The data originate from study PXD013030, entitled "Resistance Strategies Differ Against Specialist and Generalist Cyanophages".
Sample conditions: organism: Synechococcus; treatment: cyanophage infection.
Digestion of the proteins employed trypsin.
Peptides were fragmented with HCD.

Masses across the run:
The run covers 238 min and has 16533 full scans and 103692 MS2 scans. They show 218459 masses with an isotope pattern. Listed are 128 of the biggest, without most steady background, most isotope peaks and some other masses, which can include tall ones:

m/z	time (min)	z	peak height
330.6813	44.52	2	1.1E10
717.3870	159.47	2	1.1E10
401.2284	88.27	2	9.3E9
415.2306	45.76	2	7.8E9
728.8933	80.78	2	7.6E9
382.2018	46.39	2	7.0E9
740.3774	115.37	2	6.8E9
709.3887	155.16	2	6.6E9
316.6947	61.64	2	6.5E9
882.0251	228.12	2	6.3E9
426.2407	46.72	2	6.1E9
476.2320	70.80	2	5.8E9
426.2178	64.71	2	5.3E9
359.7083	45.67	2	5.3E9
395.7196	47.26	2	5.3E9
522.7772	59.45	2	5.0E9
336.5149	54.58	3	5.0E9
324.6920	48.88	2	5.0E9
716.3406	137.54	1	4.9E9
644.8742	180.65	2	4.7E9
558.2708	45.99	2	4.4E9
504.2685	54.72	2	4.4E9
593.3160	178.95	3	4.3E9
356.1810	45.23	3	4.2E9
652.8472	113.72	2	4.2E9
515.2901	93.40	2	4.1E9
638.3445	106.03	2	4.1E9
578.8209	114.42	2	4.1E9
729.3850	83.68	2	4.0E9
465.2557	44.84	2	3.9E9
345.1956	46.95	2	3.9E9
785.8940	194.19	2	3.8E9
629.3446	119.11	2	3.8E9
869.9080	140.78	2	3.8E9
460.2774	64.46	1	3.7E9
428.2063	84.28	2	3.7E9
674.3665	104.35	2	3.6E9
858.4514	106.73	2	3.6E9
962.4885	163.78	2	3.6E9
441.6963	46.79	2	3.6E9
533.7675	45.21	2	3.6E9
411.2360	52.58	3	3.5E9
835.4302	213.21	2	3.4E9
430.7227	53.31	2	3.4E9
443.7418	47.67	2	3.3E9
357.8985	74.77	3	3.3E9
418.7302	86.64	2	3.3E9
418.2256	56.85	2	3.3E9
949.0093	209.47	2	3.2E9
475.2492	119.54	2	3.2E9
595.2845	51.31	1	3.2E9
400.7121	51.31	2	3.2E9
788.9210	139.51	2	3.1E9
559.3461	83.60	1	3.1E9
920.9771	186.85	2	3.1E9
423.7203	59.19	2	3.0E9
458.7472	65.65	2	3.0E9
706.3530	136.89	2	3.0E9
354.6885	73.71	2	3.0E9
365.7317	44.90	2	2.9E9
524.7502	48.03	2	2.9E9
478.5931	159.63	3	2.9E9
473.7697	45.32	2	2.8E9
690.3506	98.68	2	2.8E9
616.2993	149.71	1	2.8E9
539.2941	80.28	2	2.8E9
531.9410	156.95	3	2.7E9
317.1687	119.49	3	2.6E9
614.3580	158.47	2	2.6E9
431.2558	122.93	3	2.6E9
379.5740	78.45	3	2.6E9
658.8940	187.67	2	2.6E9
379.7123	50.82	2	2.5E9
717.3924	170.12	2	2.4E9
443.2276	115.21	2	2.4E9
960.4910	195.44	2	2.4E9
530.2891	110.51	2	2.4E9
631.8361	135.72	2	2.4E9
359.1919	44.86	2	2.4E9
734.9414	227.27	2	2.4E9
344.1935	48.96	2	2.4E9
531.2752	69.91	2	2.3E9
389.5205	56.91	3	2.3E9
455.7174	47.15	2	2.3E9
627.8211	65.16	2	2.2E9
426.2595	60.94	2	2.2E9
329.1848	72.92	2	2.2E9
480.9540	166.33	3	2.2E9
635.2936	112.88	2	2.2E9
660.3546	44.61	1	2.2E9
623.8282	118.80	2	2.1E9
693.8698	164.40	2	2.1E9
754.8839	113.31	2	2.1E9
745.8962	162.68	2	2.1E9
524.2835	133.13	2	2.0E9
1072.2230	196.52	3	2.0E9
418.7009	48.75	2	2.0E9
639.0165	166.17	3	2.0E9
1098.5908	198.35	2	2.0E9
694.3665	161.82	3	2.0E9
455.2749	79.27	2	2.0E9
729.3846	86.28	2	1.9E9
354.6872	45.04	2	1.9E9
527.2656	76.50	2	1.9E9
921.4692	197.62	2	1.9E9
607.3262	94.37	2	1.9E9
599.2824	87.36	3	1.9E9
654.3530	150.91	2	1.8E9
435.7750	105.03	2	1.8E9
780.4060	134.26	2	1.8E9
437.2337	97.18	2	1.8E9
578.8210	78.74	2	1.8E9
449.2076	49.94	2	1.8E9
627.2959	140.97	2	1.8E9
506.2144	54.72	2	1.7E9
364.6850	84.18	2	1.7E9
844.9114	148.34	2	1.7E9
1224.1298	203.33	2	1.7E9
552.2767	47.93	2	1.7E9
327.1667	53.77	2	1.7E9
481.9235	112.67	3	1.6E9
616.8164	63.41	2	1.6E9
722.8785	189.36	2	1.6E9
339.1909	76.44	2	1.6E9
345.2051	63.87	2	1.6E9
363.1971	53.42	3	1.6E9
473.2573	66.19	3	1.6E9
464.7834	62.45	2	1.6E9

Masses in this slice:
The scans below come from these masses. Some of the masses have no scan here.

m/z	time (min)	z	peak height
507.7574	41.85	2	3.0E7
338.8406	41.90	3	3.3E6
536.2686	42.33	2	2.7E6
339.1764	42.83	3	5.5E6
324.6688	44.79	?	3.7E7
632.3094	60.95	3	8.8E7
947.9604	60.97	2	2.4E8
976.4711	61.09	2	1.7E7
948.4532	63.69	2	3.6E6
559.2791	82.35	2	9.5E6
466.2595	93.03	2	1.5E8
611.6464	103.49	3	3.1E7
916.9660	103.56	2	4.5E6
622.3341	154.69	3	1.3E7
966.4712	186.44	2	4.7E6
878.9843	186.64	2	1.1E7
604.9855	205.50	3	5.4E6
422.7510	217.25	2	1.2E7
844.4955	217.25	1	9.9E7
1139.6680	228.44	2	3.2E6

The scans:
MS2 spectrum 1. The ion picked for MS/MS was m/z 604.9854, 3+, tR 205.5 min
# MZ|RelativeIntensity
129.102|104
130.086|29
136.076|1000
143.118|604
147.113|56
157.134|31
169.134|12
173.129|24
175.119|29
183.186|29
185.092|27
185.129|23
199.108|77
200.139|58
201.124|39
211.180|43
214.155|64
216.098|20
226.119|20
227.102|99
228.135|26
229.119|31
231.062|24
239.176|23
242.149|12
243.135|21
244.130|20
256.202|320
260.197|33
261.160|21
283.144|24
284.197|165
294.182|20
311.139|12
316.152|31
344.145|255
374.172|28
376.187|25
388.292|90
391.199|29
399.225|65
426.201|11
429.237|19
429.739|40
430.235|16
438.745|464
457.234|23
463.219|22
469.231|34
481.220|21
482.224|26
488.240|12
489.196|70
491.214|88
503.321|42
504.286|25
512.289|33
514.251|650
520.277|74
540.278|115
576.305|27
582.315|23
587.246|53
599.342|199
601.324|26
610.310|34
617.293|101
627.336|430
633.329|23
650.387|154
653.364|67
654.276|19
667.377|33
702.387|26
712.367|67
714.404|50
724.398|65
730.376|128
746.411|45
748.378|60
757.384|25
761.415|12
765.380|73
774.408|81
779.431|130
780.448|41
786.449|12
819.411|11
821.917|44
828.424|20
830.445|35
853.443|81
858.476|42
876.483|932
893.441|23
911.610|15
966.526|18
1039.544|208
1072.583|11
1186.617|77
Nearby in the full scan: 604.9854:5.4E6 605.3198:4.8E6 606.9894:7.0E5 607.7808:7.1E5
Explained peaks: none made
Rank 1: unknown

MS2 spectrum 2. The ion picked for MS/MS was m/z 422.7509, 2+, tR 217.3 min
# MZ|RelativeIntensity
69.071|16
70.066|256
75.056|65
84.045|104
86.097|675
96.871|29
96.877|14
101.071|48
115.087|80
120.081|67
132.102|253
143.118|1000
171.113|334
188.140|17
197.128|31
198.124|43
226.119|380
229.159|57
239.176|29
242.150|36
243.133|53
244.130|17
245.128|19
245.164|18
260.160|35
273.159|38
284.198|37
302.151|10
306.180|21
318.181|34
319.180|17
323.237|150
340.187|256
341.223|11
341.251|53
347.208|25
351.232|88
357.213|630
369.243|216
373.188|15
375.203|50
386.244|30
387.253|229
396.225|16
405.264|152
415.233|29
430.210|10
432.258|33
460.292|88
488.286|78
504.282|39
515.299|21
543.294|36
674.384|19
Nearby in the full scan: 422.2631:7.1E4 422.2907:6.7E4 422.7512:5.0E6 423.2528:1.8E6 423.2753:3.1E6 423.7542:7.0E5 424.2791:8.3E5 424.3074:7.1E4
Explained peaks: 132.102 y1 +I | 260.160 y2 +Q | 357.213 y3 +P | 504.282 y4 +F | 674.384 y6 +LG | 171.113 b2 +GI | 284.198 b3 +L | 341.223 b4 +G | 488.286 b5 +F | 242.150 y2-H2O | 243.133 y2-NH3 | 340.187 y3-NH3 | 143.118 a2 | 460.292 a5 | 198.124 int. PQ-CO | 226.119 int. PQ | 245.128 int. FP | 302.151 int. GFP | 318.181 int. LGF | 373.188 int. FPQ | 415.233 int. LGFP | 430.210 int. GFPQ | 70.066 imm P | 84.045 imm Q-NH3 | 86.097 imm L/I | 101.071 imm Q | 120.081 imm F
Rank 1: GILGFPQI (99%)

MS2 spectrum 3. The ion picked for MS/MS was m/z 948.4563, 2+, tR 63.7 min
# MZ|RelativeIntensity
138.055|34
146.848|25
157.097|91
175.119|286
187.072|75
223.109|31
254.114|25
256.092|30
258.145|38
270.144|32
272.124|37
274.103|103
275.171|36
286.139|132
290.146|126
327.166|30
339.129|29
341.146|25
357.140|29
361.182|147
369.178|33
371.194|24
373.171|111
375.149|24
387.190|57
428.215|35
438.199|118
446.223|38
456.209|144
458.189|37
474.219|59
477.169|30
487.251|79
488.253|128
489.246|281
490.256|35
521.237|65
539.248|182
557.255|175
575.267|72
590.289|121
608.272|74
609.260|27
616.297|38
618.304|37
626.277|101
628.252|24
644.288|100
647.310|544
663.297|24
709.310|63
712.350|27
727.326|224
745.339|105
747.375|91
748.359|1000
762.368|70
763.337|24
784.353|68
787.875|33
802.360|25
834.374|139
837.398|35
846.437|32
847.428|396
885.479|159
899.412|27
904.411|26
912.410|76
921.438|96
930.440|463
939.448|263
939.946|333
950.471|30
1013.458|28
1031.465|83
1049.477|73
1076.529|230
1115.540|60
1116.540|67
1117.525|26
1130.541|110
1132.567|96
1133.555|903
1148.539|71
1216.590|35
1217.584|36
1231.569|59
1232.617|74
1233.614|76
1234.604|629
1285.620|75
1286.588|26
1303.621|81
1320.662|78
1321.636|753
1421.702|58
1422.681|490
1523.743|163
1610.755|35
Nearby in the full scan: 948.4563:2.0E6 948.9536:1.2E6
Explained peaks: 175.119 y1 +R | 290.146 y2 +N(deam) | 361.182 y3 +A | 489.246 y4 +Q | 590.289 y5 +T | 647.310 y6 +G | 748.359 y7 +T | 847.428 y8 +V | 1076.529 y10 +QT | 1133.555 y11 +G | 1234.604 y12 +T | 1321.636 y13 +S | 1422.681 y14 +T | 1523.743 y15 +T | 762.368 y15^2 | 1610.755 y16 +S | 157.097 b2 +VG | 286.139 b3 +E | 373.171 b4 +S | 474.219 b5 +T | 575.267 b6 +T | 1049.477 b11 | 1148.539 b12 +V | 1115.540 y11-H2O | 1216.590 y12-H2O | 1217.584 y12-NH3 | 1303.621 y13-H2O | 456.209 b5-H2O | 557.255 b6-H2O | 644.288 b7-H2O | 745.339 b8-H2O | 802.360 b9-H2O | 1031.465 b11-H2O | 1130.541 b12-H2O | 1231.569 b13-H2O | 258.145 a3 | 446.223 a5 | 939.448 prec-H2O^2 | 939.946 prec-NH3^2 | 187.072 int. GE | 256.092 int. GES-H2O | 274.103 int. GES | 375.149 int. GEST | 1116.540 y11-H2O isotope
Rank 1: VGESTTSTGQTVTGTQAN(deam)R (99%)

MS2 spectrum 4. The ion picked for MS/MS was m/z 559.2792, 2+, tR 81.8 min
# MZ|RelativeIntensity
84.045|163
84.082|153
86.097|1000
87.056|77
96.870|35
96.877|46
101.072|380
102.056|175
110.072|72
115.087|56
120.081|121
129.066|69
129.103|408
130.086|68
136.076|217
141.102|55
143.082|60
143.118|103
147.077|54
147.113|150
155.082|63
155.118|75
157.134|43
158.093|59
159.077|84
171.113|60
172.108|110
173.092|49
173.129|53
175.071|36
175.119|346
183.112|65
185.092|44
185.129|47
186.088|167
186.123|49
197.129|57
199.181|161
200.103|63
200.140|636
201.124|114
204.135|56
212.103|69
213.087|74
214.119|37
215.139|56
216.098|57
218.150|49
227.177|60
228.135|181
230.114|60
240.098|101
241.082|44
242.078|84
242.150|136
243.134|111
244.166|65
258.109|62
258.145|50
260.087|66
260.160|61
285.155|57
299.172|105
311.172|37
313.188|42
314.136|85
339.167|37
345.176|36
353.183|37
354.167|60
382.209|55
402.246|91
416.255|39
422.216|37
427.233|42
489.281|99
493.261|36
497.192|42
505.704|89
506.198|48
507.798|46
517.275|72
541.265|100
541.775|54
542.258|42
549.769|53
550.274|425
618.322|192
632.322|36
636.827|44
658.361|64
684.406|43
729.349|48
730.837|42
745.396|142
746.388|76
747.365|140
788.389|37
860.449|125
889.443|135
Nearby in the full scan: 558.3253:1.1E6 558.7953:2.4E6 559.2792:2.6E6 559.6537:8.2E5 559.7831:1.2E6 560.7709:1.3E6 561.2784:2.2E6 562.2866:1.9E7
Explained peaks: 175.119 y1 +R | 402.246 y3 +LN | 517.275 y4 +D | 618.322 y5 +T | 747.365 y6 +E | 860.449 y7 +L | 258.109 b2 +QE | 158.093 y1-NH3 | 729.349 y6-H2O | 422.216 y7-NH3^2 | 240.098 b2-H2O | 241.082 b2-NH3 | 353.183 b3-H2O | 354.167 b3-NH3 | 101.072 a1 | 230.114 a2 | 550.274 prec-H2O^2 | 84.045 imm E-H2O | 86.097 imm L/I | 87.056 imm N | 102.056 imm E
Rank 1: QELETDLNR (99%)

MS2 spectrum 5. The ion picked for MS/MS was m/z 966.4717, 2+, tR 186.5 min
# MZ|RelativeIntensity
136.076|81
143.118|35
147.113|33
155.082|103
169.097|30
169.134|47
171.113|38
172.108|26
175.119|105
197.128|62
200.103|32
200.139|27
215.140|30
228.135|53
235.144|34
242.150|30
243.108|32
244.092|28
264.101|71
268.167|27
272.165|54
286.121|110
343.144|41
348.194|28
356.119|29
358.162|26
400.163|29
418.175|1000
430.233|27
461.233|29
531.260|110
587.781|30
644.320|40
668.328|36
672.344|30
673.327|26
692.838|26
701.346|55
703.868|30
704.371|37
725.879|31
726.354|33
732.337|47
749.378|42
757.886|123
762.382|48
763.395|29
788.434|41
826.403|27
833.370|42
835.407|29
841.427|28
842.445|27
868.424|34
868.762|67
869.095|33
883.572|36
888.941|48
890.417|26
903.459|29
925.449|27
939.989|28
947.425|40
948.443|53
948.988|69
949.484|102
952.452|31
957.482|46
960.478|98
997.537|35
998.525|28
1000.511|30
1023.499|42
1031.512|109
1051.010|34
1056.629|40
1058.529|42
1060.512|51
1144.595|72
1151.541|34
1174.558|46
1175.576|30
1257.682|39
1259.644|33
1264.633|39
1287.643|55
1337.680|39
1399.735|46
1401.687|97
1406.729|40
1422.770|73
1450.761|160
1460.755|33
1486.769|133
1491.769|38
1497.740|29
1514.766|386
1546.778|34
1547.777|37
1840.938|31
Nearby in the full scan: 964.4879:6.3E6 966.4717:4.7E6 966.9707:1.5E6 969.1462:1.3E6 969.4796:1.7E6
Explained peaks: 264.101 y3 +MGG | 418.175 y5 +PG | 531.260 y6 +L | 732.337 b6 | 890.417 b8 +TG | 947.425 b9 +G | 1060.512 b10 +L | 1174.558 b11 +N | 587.781 b11^2 | 1287.643 b12 +L | 644.320 b12^2 | 1401.687 b13 +N | 701.346 b13^2 | 1514.766 b14 +L | 757.886 b14^2 | 1337.680 b13-CH4SO | 692.838 b13-NH3^2 | 1450.761 b14-CH4SO | 1497.740 b14-NH3 | 749.378 b14-NH3^2 | 826.403 b16-NH3^2 | 1259.644 a12 | 1486.769 a14 | 143.118 int. GL-CO | 155.082 int. PG | 171.113 int. GL | 197.128 int. LT-H2O | 200.139 int. LN-CO | 215.140 int. LT | 228.135 int. LN | 268.167 int. LPG | 286.121 int. PGM | 343.144 int. PGMG
Rank 1: GRM(ox)EELTGGLNLNLPGMGG (99%)

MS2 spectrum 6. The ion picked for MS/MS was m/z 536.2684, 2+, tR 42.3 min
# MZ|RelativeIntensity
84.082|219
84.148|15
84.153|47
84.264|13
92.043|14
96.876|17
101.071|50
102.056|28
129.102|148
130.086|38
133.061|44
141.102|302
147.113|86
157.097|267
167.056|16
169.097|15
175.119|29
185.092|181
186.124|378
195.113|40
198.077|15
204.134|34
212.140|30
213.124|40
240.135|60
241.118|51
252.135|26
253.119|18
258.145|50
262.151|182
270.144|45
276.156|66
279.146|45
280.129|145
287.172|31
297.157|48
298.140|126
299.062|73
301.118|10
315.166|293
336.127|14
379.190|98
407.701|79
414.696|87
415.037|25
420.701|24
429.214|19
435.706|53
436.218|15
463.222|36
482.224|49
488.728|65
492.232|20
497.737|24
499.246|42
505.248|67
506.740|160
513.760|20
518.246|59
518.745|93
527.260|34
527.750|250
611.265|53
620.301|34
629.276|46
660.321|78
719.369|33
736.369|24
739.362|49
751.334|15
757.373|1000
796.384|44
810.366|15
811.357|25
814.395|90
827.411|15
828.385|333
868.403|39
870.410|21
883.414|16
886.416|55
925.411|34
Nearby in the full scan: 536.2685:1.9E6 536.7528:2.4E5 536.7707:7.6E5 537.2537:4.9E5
Explained peaks: 147.113 y1 +K | 276.156 y2 +E | 492.232 y4 +SE | 660.321 y6 +PA | 757.373 y7 +P | 379.190 y7^2 | 886.416 y8 +E | 315.166 b2 +K(cam)E | 796.384 b7 | 129.102 y1-H2O | 130.086 y1-NH3 | 258.145 y2-H2O | 739.362 y7-H2O | 868.403 y8-H2O | 297.157 b2-H2O | 298.140 b2-NH3 | 287.172 a2 | 527.260 prec-H2O^2 | 482.224 int. PPASE | 611.265 int. PPASEE | 84.082 imm K-NH3 | 102.056 imm E
Rank 1: K(cam)EPPASEEK (65%); (cam)-KEPPASEEK (25%)

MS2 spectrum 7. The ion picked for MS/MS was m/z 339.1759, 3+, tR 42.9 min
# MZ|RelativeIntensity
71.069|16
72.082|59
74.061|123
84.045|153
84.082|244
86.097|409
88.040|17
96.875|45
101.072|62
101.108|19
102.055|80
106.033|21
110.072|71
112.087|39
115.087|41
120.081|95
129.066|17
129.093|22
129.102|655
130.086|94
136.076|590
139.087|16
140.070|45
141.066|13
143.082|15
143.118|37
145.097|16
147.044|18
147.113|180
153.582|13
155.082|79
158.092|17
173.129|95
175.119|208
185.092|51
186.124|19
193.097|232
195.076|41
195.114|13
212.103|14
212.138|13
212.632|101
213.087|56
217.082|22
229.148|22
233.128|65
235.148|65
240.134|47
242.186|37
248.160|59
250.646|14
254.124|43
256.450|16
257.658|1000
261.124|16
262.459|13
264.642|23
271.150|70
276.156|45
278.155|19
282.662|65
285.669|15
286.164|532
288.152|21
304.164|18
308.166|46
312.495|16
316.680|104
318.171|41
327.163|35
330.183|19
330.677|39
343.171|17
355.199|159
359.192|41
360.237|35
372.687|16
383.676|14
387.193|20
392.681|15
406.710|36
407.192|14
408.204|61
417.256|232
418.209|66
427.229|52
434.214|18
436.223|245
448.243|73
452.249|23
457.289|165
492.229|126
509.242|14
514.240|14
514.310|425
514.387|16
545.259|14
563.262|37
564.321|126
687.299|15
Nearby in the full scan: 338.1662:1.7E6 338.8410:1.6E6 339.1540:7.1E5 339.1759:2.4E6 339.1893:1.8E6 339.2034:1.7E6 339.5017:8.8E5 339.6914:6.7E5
Explained peaks: 147.113 y1 +K | 74.061 y1^2 | 276.156 y2 +E | 492.229 y4 +SE | 563.262 y5 +A | 355.199 b3 +KEP | 452.249 b4 +P | 129.102 y1-H2O | 130.086 y1-NH3 | 387.193 y3-H2O | 545.259 y5-H2O | 240.134 b2-H2O | 101.108 a1 | 84.045 imm E-H2O | 84.082 imm K-NH3 | 102.055 imm E
Rank 1: KEPPASEEK isolated at M+1 (50%)

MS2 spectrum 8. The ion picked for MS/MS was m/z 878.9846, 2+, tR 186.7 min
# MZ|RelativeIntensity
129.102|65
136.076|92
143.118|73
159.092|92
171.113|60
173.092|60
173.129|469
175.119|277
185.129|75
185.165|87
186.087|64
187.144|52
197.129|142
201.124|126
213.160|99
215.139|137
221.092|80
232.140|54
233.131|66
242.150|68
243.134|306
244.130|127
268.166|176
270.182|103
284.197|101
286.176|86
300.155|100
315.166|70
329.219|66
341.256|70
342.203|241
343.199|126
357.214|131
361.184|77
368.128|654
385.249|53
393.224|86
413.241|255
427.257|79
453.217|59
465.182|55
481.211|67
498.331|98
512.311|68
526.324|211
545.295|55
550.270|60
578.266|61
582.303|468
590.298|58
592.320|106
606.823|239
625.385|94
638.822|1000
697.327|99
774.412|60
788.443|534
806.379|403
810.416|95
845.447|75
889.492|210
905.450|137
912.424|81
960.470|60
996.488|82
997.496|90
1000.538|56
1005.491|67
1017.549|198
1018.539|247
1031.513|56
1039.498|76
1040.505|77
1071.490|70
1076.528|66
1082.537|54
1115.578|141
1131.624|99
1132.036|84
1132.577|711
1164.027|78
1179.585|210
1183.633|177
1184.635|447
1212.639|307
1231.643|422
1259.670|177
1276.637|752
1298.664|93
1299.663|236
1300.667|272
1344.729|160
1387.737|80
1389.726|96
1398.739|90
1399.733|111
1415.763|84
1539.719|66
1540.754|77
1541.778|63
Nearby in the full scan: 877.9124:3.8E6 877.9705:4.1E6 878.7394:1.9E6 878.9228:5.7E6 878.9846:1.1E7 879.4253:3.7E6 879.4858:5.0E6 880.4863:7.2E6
Explained peaks: 175.119 y1 +R | 393.224 y3 +AF | 592.320 y5 +AQ | 788.443 y7 +PV | 889.492 y8 +T | 1017.549 y9 +Q | 1132.577 y10 +D | 1231.643 y11 +V | 1344.729 y12 +L | 1415.763 y13 +A | 243.134 b2 +LE | 342.203 b3 +V | 413.241 b4 +A | 526.324 b5 +L | 1398.739 y13-NH3 | 215.139 a2 | 498.331 a5 | 268.166 int. PVA | 284.197 int. VAL | 300.155 int. EVA | 1399.733 y13-NH3 isotope
Rank 1: LEVALVDQTPVAQAFR (99%)
Likely interfering peptide: GYM(ox)LPPGLSFVAM(ox)GER (2+), giving 221.092 b2 | 361.184 y3 | 368.128 b3 | 481.211 b4 | 578.266 b5 | 912.424 y8 | 1082.537 y10 | 1179.585 y11 | 1276.637 y12 | 1389.726 y13

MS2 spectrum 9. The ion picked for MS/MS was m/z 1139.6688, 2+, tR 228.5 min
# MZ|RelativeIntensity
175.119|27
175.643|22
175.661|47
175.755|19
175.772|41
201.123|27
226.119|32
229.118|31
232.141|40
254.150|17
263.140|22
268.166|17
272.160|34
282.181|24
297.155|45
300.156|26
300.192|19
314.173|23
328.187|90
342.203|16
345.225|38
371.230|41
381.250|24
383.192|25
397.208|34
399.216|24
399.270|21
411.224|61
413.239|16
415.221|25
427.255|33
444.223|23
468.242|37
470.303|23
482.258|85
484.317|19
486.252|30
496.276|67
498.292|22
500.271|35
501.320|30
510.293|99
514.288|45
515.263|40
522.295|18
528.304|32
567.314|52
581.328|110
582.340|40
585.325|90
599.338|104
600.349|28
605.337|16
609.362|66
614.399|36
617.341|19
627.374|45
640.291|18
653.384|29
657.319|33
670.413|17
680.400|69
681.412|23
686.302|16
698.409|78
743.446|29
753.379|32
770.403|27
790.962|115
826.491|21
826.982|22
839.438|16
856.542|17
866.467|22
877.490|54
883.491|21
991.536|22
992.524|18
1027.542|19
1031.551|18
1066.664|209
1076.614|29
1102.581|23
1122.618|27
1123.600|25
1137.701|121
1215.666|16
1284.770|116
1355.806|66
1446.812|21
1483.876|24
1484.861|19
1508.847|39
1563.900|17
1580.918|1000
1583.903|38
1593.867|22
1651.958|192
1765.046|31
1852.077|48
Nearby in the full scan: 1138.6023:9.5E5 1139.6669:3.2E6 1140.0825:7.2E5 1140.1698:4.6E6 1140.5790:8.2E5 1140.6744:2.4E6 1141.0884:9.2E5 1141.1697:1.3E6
Explained peaks: 175.119 y1 +R | 232.141 y2 +G | 345.225 y3 +I | 501.320 y5 +GV | 614.399 y6 +L | 743.446 y7 +E | 1066.664 y10 +PLL | 1137.701 y11 +A | 1284.770 y12 +F | 1355.806 y13 +A | 1483.876 y14 +Q | 1580.918 y15 +P | 790.962 y15^2 | 1651.958 y16 +A | 1765.046 y17 +L | 1852.077 y18 +S | 229.118 b2 +LD | 328.187 b3 +V | 427.255 b4 +V | 514.288 b5 +S | 627.374 b6 +L | 698.409 b7 +A | 1563.900 y15-NH3 | 496.276 b5-H2O | 609.362 b6-H2O | 680.400 b7-H2O | 201.123 a2 | 300.192 a3 | 670.413 a7 | 226.119 int. PQ | 254.150 int. SLA-H2O | 272.160 int. SLA | 282.181 int. LAP | 297.155 int. APQ | 300.156 int. ELG | 314.173 int. DVV | 371.230 int. VSLA | 413.239 int. LELG | 444.223 int. PQAF | 515.263 int. PQAFA
Rank 1: LDVVSLAPQAFAPLLELGVIGR (99%)

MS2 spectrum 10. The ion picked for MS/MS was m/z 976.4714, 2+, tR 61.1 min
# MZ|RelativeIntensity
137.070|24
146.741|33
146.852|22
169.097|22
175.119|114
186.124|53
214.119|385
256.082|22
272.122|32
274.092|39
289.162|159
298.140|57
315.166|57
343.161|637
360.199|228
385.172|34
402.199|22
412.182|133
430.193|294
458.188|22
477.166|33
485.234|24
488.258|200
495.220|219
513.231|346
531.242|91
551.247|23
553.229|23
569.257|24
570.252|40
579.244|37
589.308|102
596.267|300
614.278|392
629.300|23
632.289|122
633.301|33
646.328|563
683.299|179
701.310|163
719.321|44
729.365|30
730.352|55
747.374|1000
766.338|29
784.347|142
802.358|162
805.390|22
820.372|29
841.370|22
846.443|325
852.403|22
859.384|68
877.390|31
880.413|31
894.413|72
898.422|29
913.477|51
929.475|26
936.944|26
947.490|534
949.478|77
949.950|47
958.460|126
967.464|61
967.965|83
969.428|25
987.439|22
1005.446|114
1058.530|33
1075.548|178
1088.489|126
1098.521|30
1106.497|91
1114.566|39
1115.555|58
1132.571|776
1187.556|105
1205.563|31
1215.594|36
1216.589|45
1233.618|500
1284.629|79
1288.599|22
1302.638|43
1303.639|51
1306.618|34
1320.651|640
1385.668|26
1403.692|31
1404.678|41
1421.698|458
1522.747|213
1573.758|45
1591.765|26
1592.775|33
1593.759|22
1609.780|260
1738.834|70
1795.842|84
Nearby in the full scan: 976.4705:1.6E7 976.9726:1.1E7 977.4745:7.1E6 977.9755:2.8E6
Relative to scan 3, the neutral mass is about 56.03 Da heavier. Shared peaks include scan 3's y1. Moved by the same mass: that scan's y5 to 646.328 (y6 here), y10 to 1132.571 (y11 here).
Explained peaks: 175.119 y1 +R | 289.162 y2 +N | 360.199 y3 +A | 488.258 y4 +Q | 589.308 y5 +T | 646.328 y6 +G | 747.374 y7 +T | 846.443 y8 +V | 947.490 y9 +T | 1075.548 y10 +Q | 1132.571 y11 +G | 1233.618 y12 +T | 1320.651 y13 +S | 1421.698 y14 +T | 1522.747 y15 +T | 1609.780 y16 +S | 805.390 y16^2 | 1738.834 y17 +E | 1795.842 y18 +G | 898.422 y18^2 | 214.119 b2 +(cam)-VG | 343.161 b3 +E | 430.193 b4 +S | 531.242 b5 +T | 632.289 b6 +T | 719.321 b7 +S | 820.372 b8 +T | 877.390 b9 +G | 1005.446 b10 +Q | 1106.497 b11 +T | 1205.563 b12 +V | 1306.618 b13 +T | 629.300 y6-NH3 | 729.365 y7-H2O | 730.352 y7-NH3 | 929.475 y9-H2O | 1058.530 y10-NH3 | 1114.566 y11-H2O | 1216.589 y12-NH3 | 1302.638 y13-H2O | 1403.692 y14-H2O | 1404.678 y14-NH3 | 1591.765 y16-H2O | 412.182 b4-H2O | 513.231 b5-H2O | 614.278 b6-H2O | 701.310 b7-H2O | 802.358 b8-H2O | 859.384 b9-H2O | 987.439 b10-H2O | 1088.489 b11-H2O | 1187.556 b12-H2O | 1288.599 b13-H2O | 186.124 a2 | 315.166 a3 | 402.199 a4 | 967.464 prec-H2O^2 | 967.965 prec-NH3^2 | 1303.639 y13-H2O isotope | 1592.775 y16-H2O isotope
Rank 1: (cam)-VGESTTSTGQTVTGTQANR (70%)

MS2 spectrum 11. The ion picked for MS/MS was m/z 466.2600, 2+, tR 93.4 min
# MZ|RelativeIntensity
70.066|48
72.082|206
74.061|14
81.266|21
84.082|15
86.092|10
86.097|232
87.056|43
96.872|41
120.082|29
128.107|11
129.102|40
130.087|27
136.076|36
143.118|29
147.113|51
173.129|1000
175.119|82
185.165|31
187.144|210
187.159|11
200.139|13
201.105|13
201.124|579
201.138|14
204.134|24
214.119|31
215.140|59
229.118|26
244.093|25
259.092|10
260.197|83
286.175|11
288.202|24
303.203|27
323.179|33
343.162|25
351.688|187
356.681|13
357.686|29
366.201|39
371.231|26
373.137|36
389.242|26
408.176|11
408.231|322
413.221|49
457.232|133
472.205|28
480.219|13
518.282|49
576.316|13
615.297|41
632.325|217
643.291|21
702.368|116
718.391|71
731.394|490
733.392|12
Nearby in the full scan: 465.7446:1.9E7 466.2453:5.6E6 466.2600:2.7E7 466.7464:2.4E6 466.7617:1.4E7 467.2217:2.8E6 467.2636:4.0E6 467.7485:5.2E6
Explained peaks: 147.113 y1 +K | 260.197 y2 +L | 389.242 y3 +E | 518.282 y4 +E | 632.325 y5 +N | 731.394 y6 +V | 366.201 y6^2 | 201.124 b2 +SL | 129.102 y1-H2O | 130.087 y1-NH3 | 371.231 y3-H2O | 615.297 y5-NH3 | 357.686 y6-NH3^2 | 173.129 a2 | 214.119 int. VN | 244.093 int. NE | 259.092 int. EE | 343.162 int. VNE | 373.137 int. NEE | 472.205 int. VNEE | 72.082 imm V | 84.082 imm K-NH3 | 86.097 imm L/I | 87.056 imm N
Rank 1: SLVNEELK (99%)

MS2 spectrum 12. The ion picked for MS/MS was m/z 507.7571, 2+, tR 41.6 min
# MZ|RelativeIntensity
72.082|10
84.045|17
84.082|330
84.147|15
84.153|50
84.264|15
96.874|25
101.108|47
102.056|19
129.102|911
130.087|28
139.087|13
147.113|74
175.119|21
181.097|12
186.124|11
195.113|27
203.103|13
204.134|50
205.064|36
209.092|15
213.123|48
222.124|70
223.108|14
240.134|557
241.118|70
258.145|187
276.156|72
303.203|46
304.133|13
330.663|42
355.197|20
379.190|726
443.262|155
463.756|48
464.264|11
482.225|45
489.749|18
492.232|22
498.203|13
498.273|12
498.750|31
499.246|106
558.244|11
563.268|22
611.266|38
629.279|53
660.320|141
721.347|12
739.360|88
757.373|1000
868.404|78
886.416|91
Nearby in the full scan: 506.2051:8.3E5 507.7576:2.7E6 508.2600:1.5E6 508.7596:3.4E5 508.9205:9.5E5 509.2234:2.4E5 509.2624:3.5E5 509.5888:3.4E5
Explained peaks: 147.113 y1 +K | 276.156 y2 +E | 492.232 y4 +SE | 563.268 y5 +A | 660.320 y6 +P | 330.663 y6^2 | 757.373 y7 +P | 379.190 y7^2 | 886.416 y8 +E | 258.145 b2 +KE | 355.197 b3 +P | 739.360 b7 | 868.404 b8 +E | 129.102 y1-H2O | 130.087 y1-NH3 | 240.134 b2-H2O | 241.118 b2-NH3 | 721.347 b7-H2O | 101.108 a1 | 498.750 prec-H2O^2 | 499.246 prec-NH3^2 | 195.113 int. PP | 482.225 int. PPASE | 611.266 int. PPASEE | 84.045 imm E-H2O | 84.082 imm K-NH3 | 102.056 imm E
Rank 1: KEPPASEEK (90%)

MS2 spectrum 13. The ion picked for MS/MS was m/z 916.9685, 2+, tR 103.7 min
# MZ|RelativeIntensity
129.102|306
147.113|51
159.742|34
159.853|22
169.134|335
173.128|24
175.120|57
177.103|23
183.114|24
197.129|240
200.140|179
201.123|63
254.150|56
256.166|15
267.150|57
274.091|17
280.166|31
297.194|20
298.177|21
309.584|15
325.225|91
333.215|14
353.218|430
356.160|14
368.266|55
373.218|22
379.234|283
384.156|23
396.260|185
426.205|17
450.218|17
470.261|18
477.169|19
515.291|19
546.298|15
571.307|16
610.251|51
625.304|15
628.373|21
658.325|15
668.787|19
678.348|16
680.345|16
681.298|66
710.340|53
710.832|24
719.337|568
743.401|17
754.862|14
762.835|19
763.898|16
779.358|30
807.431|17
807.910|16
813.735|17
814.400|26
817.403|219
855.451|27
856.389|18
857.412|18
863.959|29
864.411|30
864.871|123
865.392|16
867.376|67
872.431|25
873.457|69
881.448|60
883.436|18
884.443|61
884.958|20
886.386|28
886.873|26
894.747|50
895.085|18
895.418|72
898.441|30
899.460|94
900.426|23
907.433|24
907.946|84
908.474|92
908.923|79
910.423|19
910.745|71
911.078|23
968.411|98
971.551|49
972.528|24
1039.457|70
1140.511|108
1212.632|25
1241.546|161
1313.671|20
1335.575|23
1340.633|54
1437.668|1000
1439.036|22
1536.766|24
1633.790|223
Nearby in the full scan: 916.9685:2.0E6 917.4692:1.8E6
Explained peaks: 147.113 y1 +K | 450.218 y4 +STD | 610.251 y5 +C(cam) | 681.298 y6 +A | 867.376 y7 +W | 968.411 y8 +T | 1039.457 y9 +A | 1140.511 y10 +T | 1241.546 y11 +T | 1340.633 y12 +V | 1437.668 y13 +P | 719.337 y13^2 | 1536.766 y14 +V | 1633.790 y15 +P | 817.403 y15^2 | 881.448 y16^2 +K | 200.140 b2 +AK | 297.194 b3 +P | 396.260 b4 +V | 129.102 y1-H2O | 710.340 y13-H2O^2 | 710.832 y13-NH3^2 | 872.431 y16-H2O^2 | 183.114 b2-NH3 | 280.166 b3-NH3 | 379.234 b4-NH3 | 368.266 a4 | 907.946 prec-H2O^2 | 169.134 int. PV-CO | 173.128 int. VT-CO | 197.129 int. PV | 201.123 int. VT | 298.177 int. PVT | 325.225 int. KPV | 470.261 int. PVTTA | 571.307 int. PVTTAT
Rank 1: AKPVPVTTATWAC(cam)STDK (99%)

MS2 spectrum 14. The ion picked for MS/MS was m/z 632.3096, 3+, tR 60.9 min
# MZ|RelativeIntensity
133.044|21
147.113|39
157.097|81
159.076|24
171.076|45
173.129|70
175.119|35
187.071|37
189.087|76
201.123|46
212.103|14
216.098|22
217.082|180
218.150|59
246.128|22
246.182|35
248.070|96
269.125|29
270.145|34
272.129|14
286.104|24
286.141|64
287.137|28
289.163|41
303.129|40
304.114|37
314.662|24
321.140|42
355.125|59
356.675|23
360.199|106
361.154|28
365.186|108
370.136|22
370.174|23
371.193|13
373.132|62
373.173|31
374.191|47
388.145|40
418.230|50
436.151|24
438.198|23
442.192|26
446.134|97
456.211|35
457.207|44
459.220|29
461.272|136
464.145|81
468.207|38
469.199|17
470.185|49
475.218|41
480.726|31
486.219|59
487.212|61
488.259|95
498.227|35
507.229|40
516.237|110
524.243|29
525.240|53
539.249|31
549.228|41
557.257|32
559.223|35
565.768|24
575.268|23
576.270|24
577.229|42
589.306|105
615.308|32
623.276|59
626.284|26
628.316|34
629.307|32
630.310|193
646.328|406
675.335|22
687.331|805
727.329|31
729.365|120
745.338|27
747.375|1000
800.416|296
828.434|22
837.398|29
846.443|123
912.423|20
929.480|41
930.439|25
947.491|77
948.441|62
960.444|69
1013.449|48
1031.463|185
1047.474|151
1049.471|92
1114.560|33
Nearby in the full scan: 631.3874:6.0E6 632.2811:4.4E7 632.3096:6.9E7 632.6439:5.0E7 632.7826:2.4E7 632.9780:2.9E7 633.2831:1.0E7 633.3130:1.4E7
Compared with scan 3, the neutral mass is about 0.99 Da lighter. Recurring here: scan 3's b2, b3, b4, b6, b11 and y1. Moved by the same mass: scan 3's y2 to 289.163, y3 to 360.199, y4 to 488.259, y5 to 589.306, y6 to 646.328.
Explained peaks: 175.119 y1 +R | 289.163 y2 +N | 360.199 y3 +A | 488.259 y4 +Q | 589.306 y5 +T | 646.328 y6 +G | 747.375 y7 +T | 374.191 y7^2 | 846.443 y8 +V | 947.491 y9 +T | 157.097 b2 +VG | 286.141 b3 +E | 373.173 b4 +S | 575.268 b6 +TT | 1049.471 b11 | 628.316 y6-H2O | 629.307 y6-NH3 | 314.662 y6-H2O^2 | 729.365 y7-H2O | 365.186 y7-H2O^2 | 828.434 y8-H2O | 929.480 y9-H2O | 1114.560 y11-H2O | 456.211 b5-H2O | 557.257 b6-H2O | 745.338 b8-H2O | 1031.463 b11-H2O | 159.076 int. TG | 171.076 int. ST-H2O | 173.129 int. TV-CO | 187.071 int. GE | 189.087 int. ST | 201.123 int. TV | 269.125 int. TGQ-H2O | 287.137 int. TGQ
Rank 1: VGESTTSTGQTVTGTQANR (99%)
Likely interfering peptide: TDSC(cam)IGPDAEAK (2+), giving 147.113 y1 | 217.082 b2 | 218.150 y2 | 304.114 b3 | 418.230 y4 | 464.145 b4 | 577.229 b5 | 630.310 y6 | 687.331 y7 | 800.416 y8 | 960.444 y9 | 1047.474 y10

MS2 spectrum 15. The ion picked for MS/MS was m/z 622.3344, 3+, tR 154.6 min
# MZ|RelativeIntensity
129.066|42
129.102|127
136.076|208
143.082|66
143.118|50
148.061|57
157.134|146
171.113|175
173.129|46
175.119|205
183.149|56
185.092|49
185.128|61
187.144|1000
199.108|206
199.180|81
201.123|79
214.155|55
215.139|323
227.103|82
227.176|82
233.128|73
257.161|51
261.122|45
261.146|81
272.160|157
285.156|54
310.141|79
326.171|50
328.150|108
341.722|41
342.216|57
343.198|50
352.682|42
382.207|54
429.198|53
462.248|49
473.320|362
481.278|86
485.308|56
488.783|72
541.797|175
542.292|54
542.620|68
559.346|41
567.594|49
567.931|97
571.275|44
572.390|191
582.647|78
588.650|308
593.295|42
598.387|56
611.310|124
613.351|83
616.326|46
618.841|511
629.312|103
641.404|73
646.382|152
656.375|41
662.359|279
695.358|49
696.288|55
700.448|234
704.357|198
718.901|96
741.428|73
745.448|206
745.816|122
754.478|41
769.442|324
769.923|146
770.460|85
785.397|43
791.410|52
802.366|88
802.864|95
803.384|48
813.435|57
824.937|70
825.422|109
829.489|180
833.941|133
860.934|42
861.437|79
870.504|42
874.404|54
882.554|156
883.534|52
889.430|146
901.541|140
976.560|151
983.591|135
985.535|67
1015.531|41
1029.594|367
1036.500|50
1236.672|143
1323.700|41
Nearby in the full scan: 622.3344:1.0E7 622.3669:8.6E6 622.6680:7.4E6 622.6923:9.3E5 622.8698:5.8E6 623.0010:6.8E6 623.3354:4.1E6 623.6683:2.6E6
Explained peaks: 175.119 y1 +R | 473.320 y4 +GLK | 572.390 y5 +V | 700.448 y6 +Q | 829.489 y7 +E | 976.560 y8 +F | 488.783 y8^2 | 1236.672 y10 +PY | 618.841 y10^2 | 1323.700 y11 +S | 662.359 y11^2 | 718.901 y12^2 +L | 833.941 y14^2 +ET | 588.650 y15^3 +P | 199.108 b2 +TP | 328.150 b3 +E | 429.198 b4 +T | 629.312 b6 +LS | 889.430 b8 +PY | 1036.500 b9 +F | 342.216 y6-NH3^2 | 824.937 y14-H2O^2 | 310.141 b3-H2O | 611.310 b6-H2O | 171.113 a2 | 861.437 a8 | 616.326 prec-H2O^3 | 285.156 int. QVG | 136.076 imm Y
Rank 1: TPETLSPYFEQVGLKR (99%)

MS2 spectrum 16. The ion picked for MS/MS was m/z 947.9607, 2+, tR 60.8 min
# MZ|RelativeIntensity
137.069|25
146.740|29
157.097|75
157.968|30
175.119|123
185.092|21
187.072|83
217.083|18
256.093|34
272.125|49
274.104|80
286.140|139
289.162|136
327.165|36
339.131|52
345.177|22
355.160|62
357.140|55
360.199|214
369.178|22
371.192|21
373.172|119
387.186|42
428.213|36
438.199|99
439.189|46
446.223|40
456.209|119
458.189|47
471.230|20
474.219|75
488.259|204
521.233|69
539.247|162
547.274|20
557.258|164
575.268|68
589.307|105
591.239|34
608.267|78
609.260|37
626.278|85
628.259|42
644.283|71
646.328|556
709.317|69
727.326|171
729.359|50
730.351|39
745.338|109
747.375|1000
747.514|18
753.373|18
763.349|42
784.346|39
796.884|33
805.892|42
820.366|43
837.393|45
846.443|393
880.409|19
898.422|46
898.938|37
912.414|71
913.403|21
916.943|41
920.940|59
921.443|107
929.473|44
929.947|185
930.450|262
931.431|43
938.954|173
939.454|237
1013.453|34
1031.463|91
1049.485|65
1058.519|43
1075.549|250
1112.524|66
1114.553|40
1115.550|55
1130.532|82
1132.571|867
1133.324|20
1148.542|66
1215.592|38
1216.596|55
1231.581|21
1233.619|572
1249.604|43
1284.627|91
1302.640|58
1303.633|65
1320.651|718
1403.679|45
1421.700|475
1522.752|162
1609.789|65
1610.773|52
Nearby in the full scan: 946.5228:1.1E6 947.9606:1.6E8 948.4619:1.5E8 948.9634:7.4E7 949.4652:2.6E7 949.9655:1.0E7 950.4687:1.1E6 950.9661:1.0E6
Same neutral mass as scan 14, in a different charge state and at about the same time. Shared peaks include that scan's y1, y2, y3, y4, y5, y6, y7 and y8.
Explained peaks: 175.119 y1 +R | 289.162 y2 +N | 360.199 y3 +A | 488.259 y4 +Q | 589.307 y5 +T | 646.328 y6 +G | 747.375 y7 +T | 846.443 y8 +V | 1075.549 y10 +QT | 1132.571 y11 +G | 1233.619 y12 +T | 1320.651 y13 +S | 1421.700 y14 +T | 1522.752 y15 +T | 1609.789 y16 +S | 898.422 y18^2 +GE | 157.097 b2 +VG | 286.140 b3 +E | 373.172 b4 +S | 474.219 b5 +T | 575.268 b6 +T | 763.349 b8 +ST | 820.366 b9 +G | 1148.542 b12 +QTV | 471.230 y4-NH3 | 729.359 y7-H2O | 730.351 y7-NH3 | 929.473 y9-H2O | 1058.519 y10-NH3 | 1114.553 y11-H2O | 1115.550 y11-NH3 | 1216.596 y12-NH3 | 1302.640 y13-H2O | 1303.633 y13-NH3 | 1403.679 y14-H2O | 796.884 y16-NH3^2 | 355.160 b4-H2O | 456.209 b5-H2O | 557.258 b6-H2O | 644.283 b7-H2O | 745.338 b8-H2O | 1031.463 b11-H2O | 1130.532 b12-H2O | 1231.581 b13-H2O | 345.177 a4 | 446.223 a5 | 547.274 a6 | 938.954 prec-H2O^2 | 939.454 prec-NH3^2 | 187.072 int. GE | 217.083 int. ES | 256.093 int. GES-H2O | 274.104 int. GES
Rank 1: VGESTTSTGQTVTGTQANR (99%)

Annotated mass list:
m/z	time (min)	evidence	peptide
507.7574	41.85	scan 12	KEPPASEEK
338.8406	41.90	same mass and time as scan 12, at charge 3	KEPPASEEK
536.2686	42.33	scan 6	K(cam)EPPASEEK (site uncertain)
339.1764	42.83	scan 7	KEPPASEEK isolated at M+1 (only a guess)
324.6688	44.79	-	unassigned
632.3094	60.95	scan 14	VGESTTSTGQTVTGTQANR
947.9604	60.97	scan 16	VGESTTSTGQTVTGTQANR
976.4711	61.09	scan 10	(cam)-VGESTTSTGQTVTGTQANR (uncertain)
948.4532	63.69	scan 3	VGESTTSTGQTVTGTQAN(deam)R
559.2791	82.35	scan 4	QELETDLNR
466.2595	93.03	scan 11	SLVNEELK
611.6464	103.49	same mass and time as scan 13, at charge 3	AKPVPVTTATWAC(cam)STDK
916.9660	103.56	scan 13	AKPVPVTTATWAC(cam)STDK
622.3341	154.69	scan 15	TPETLSPYFEQVGLKR
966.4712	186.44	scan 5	GRM(ox)EELTGGLNLNLPGMGG
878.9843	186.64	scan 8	LEVALVDQTPVAQAFR
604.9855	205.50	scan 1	unassigned
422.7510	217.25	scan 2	GILGFPQI
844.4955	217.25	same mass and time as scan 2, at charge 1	GILGFPQI
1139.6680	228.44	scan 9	LDVVSLAPQAFAPLLELGVIGR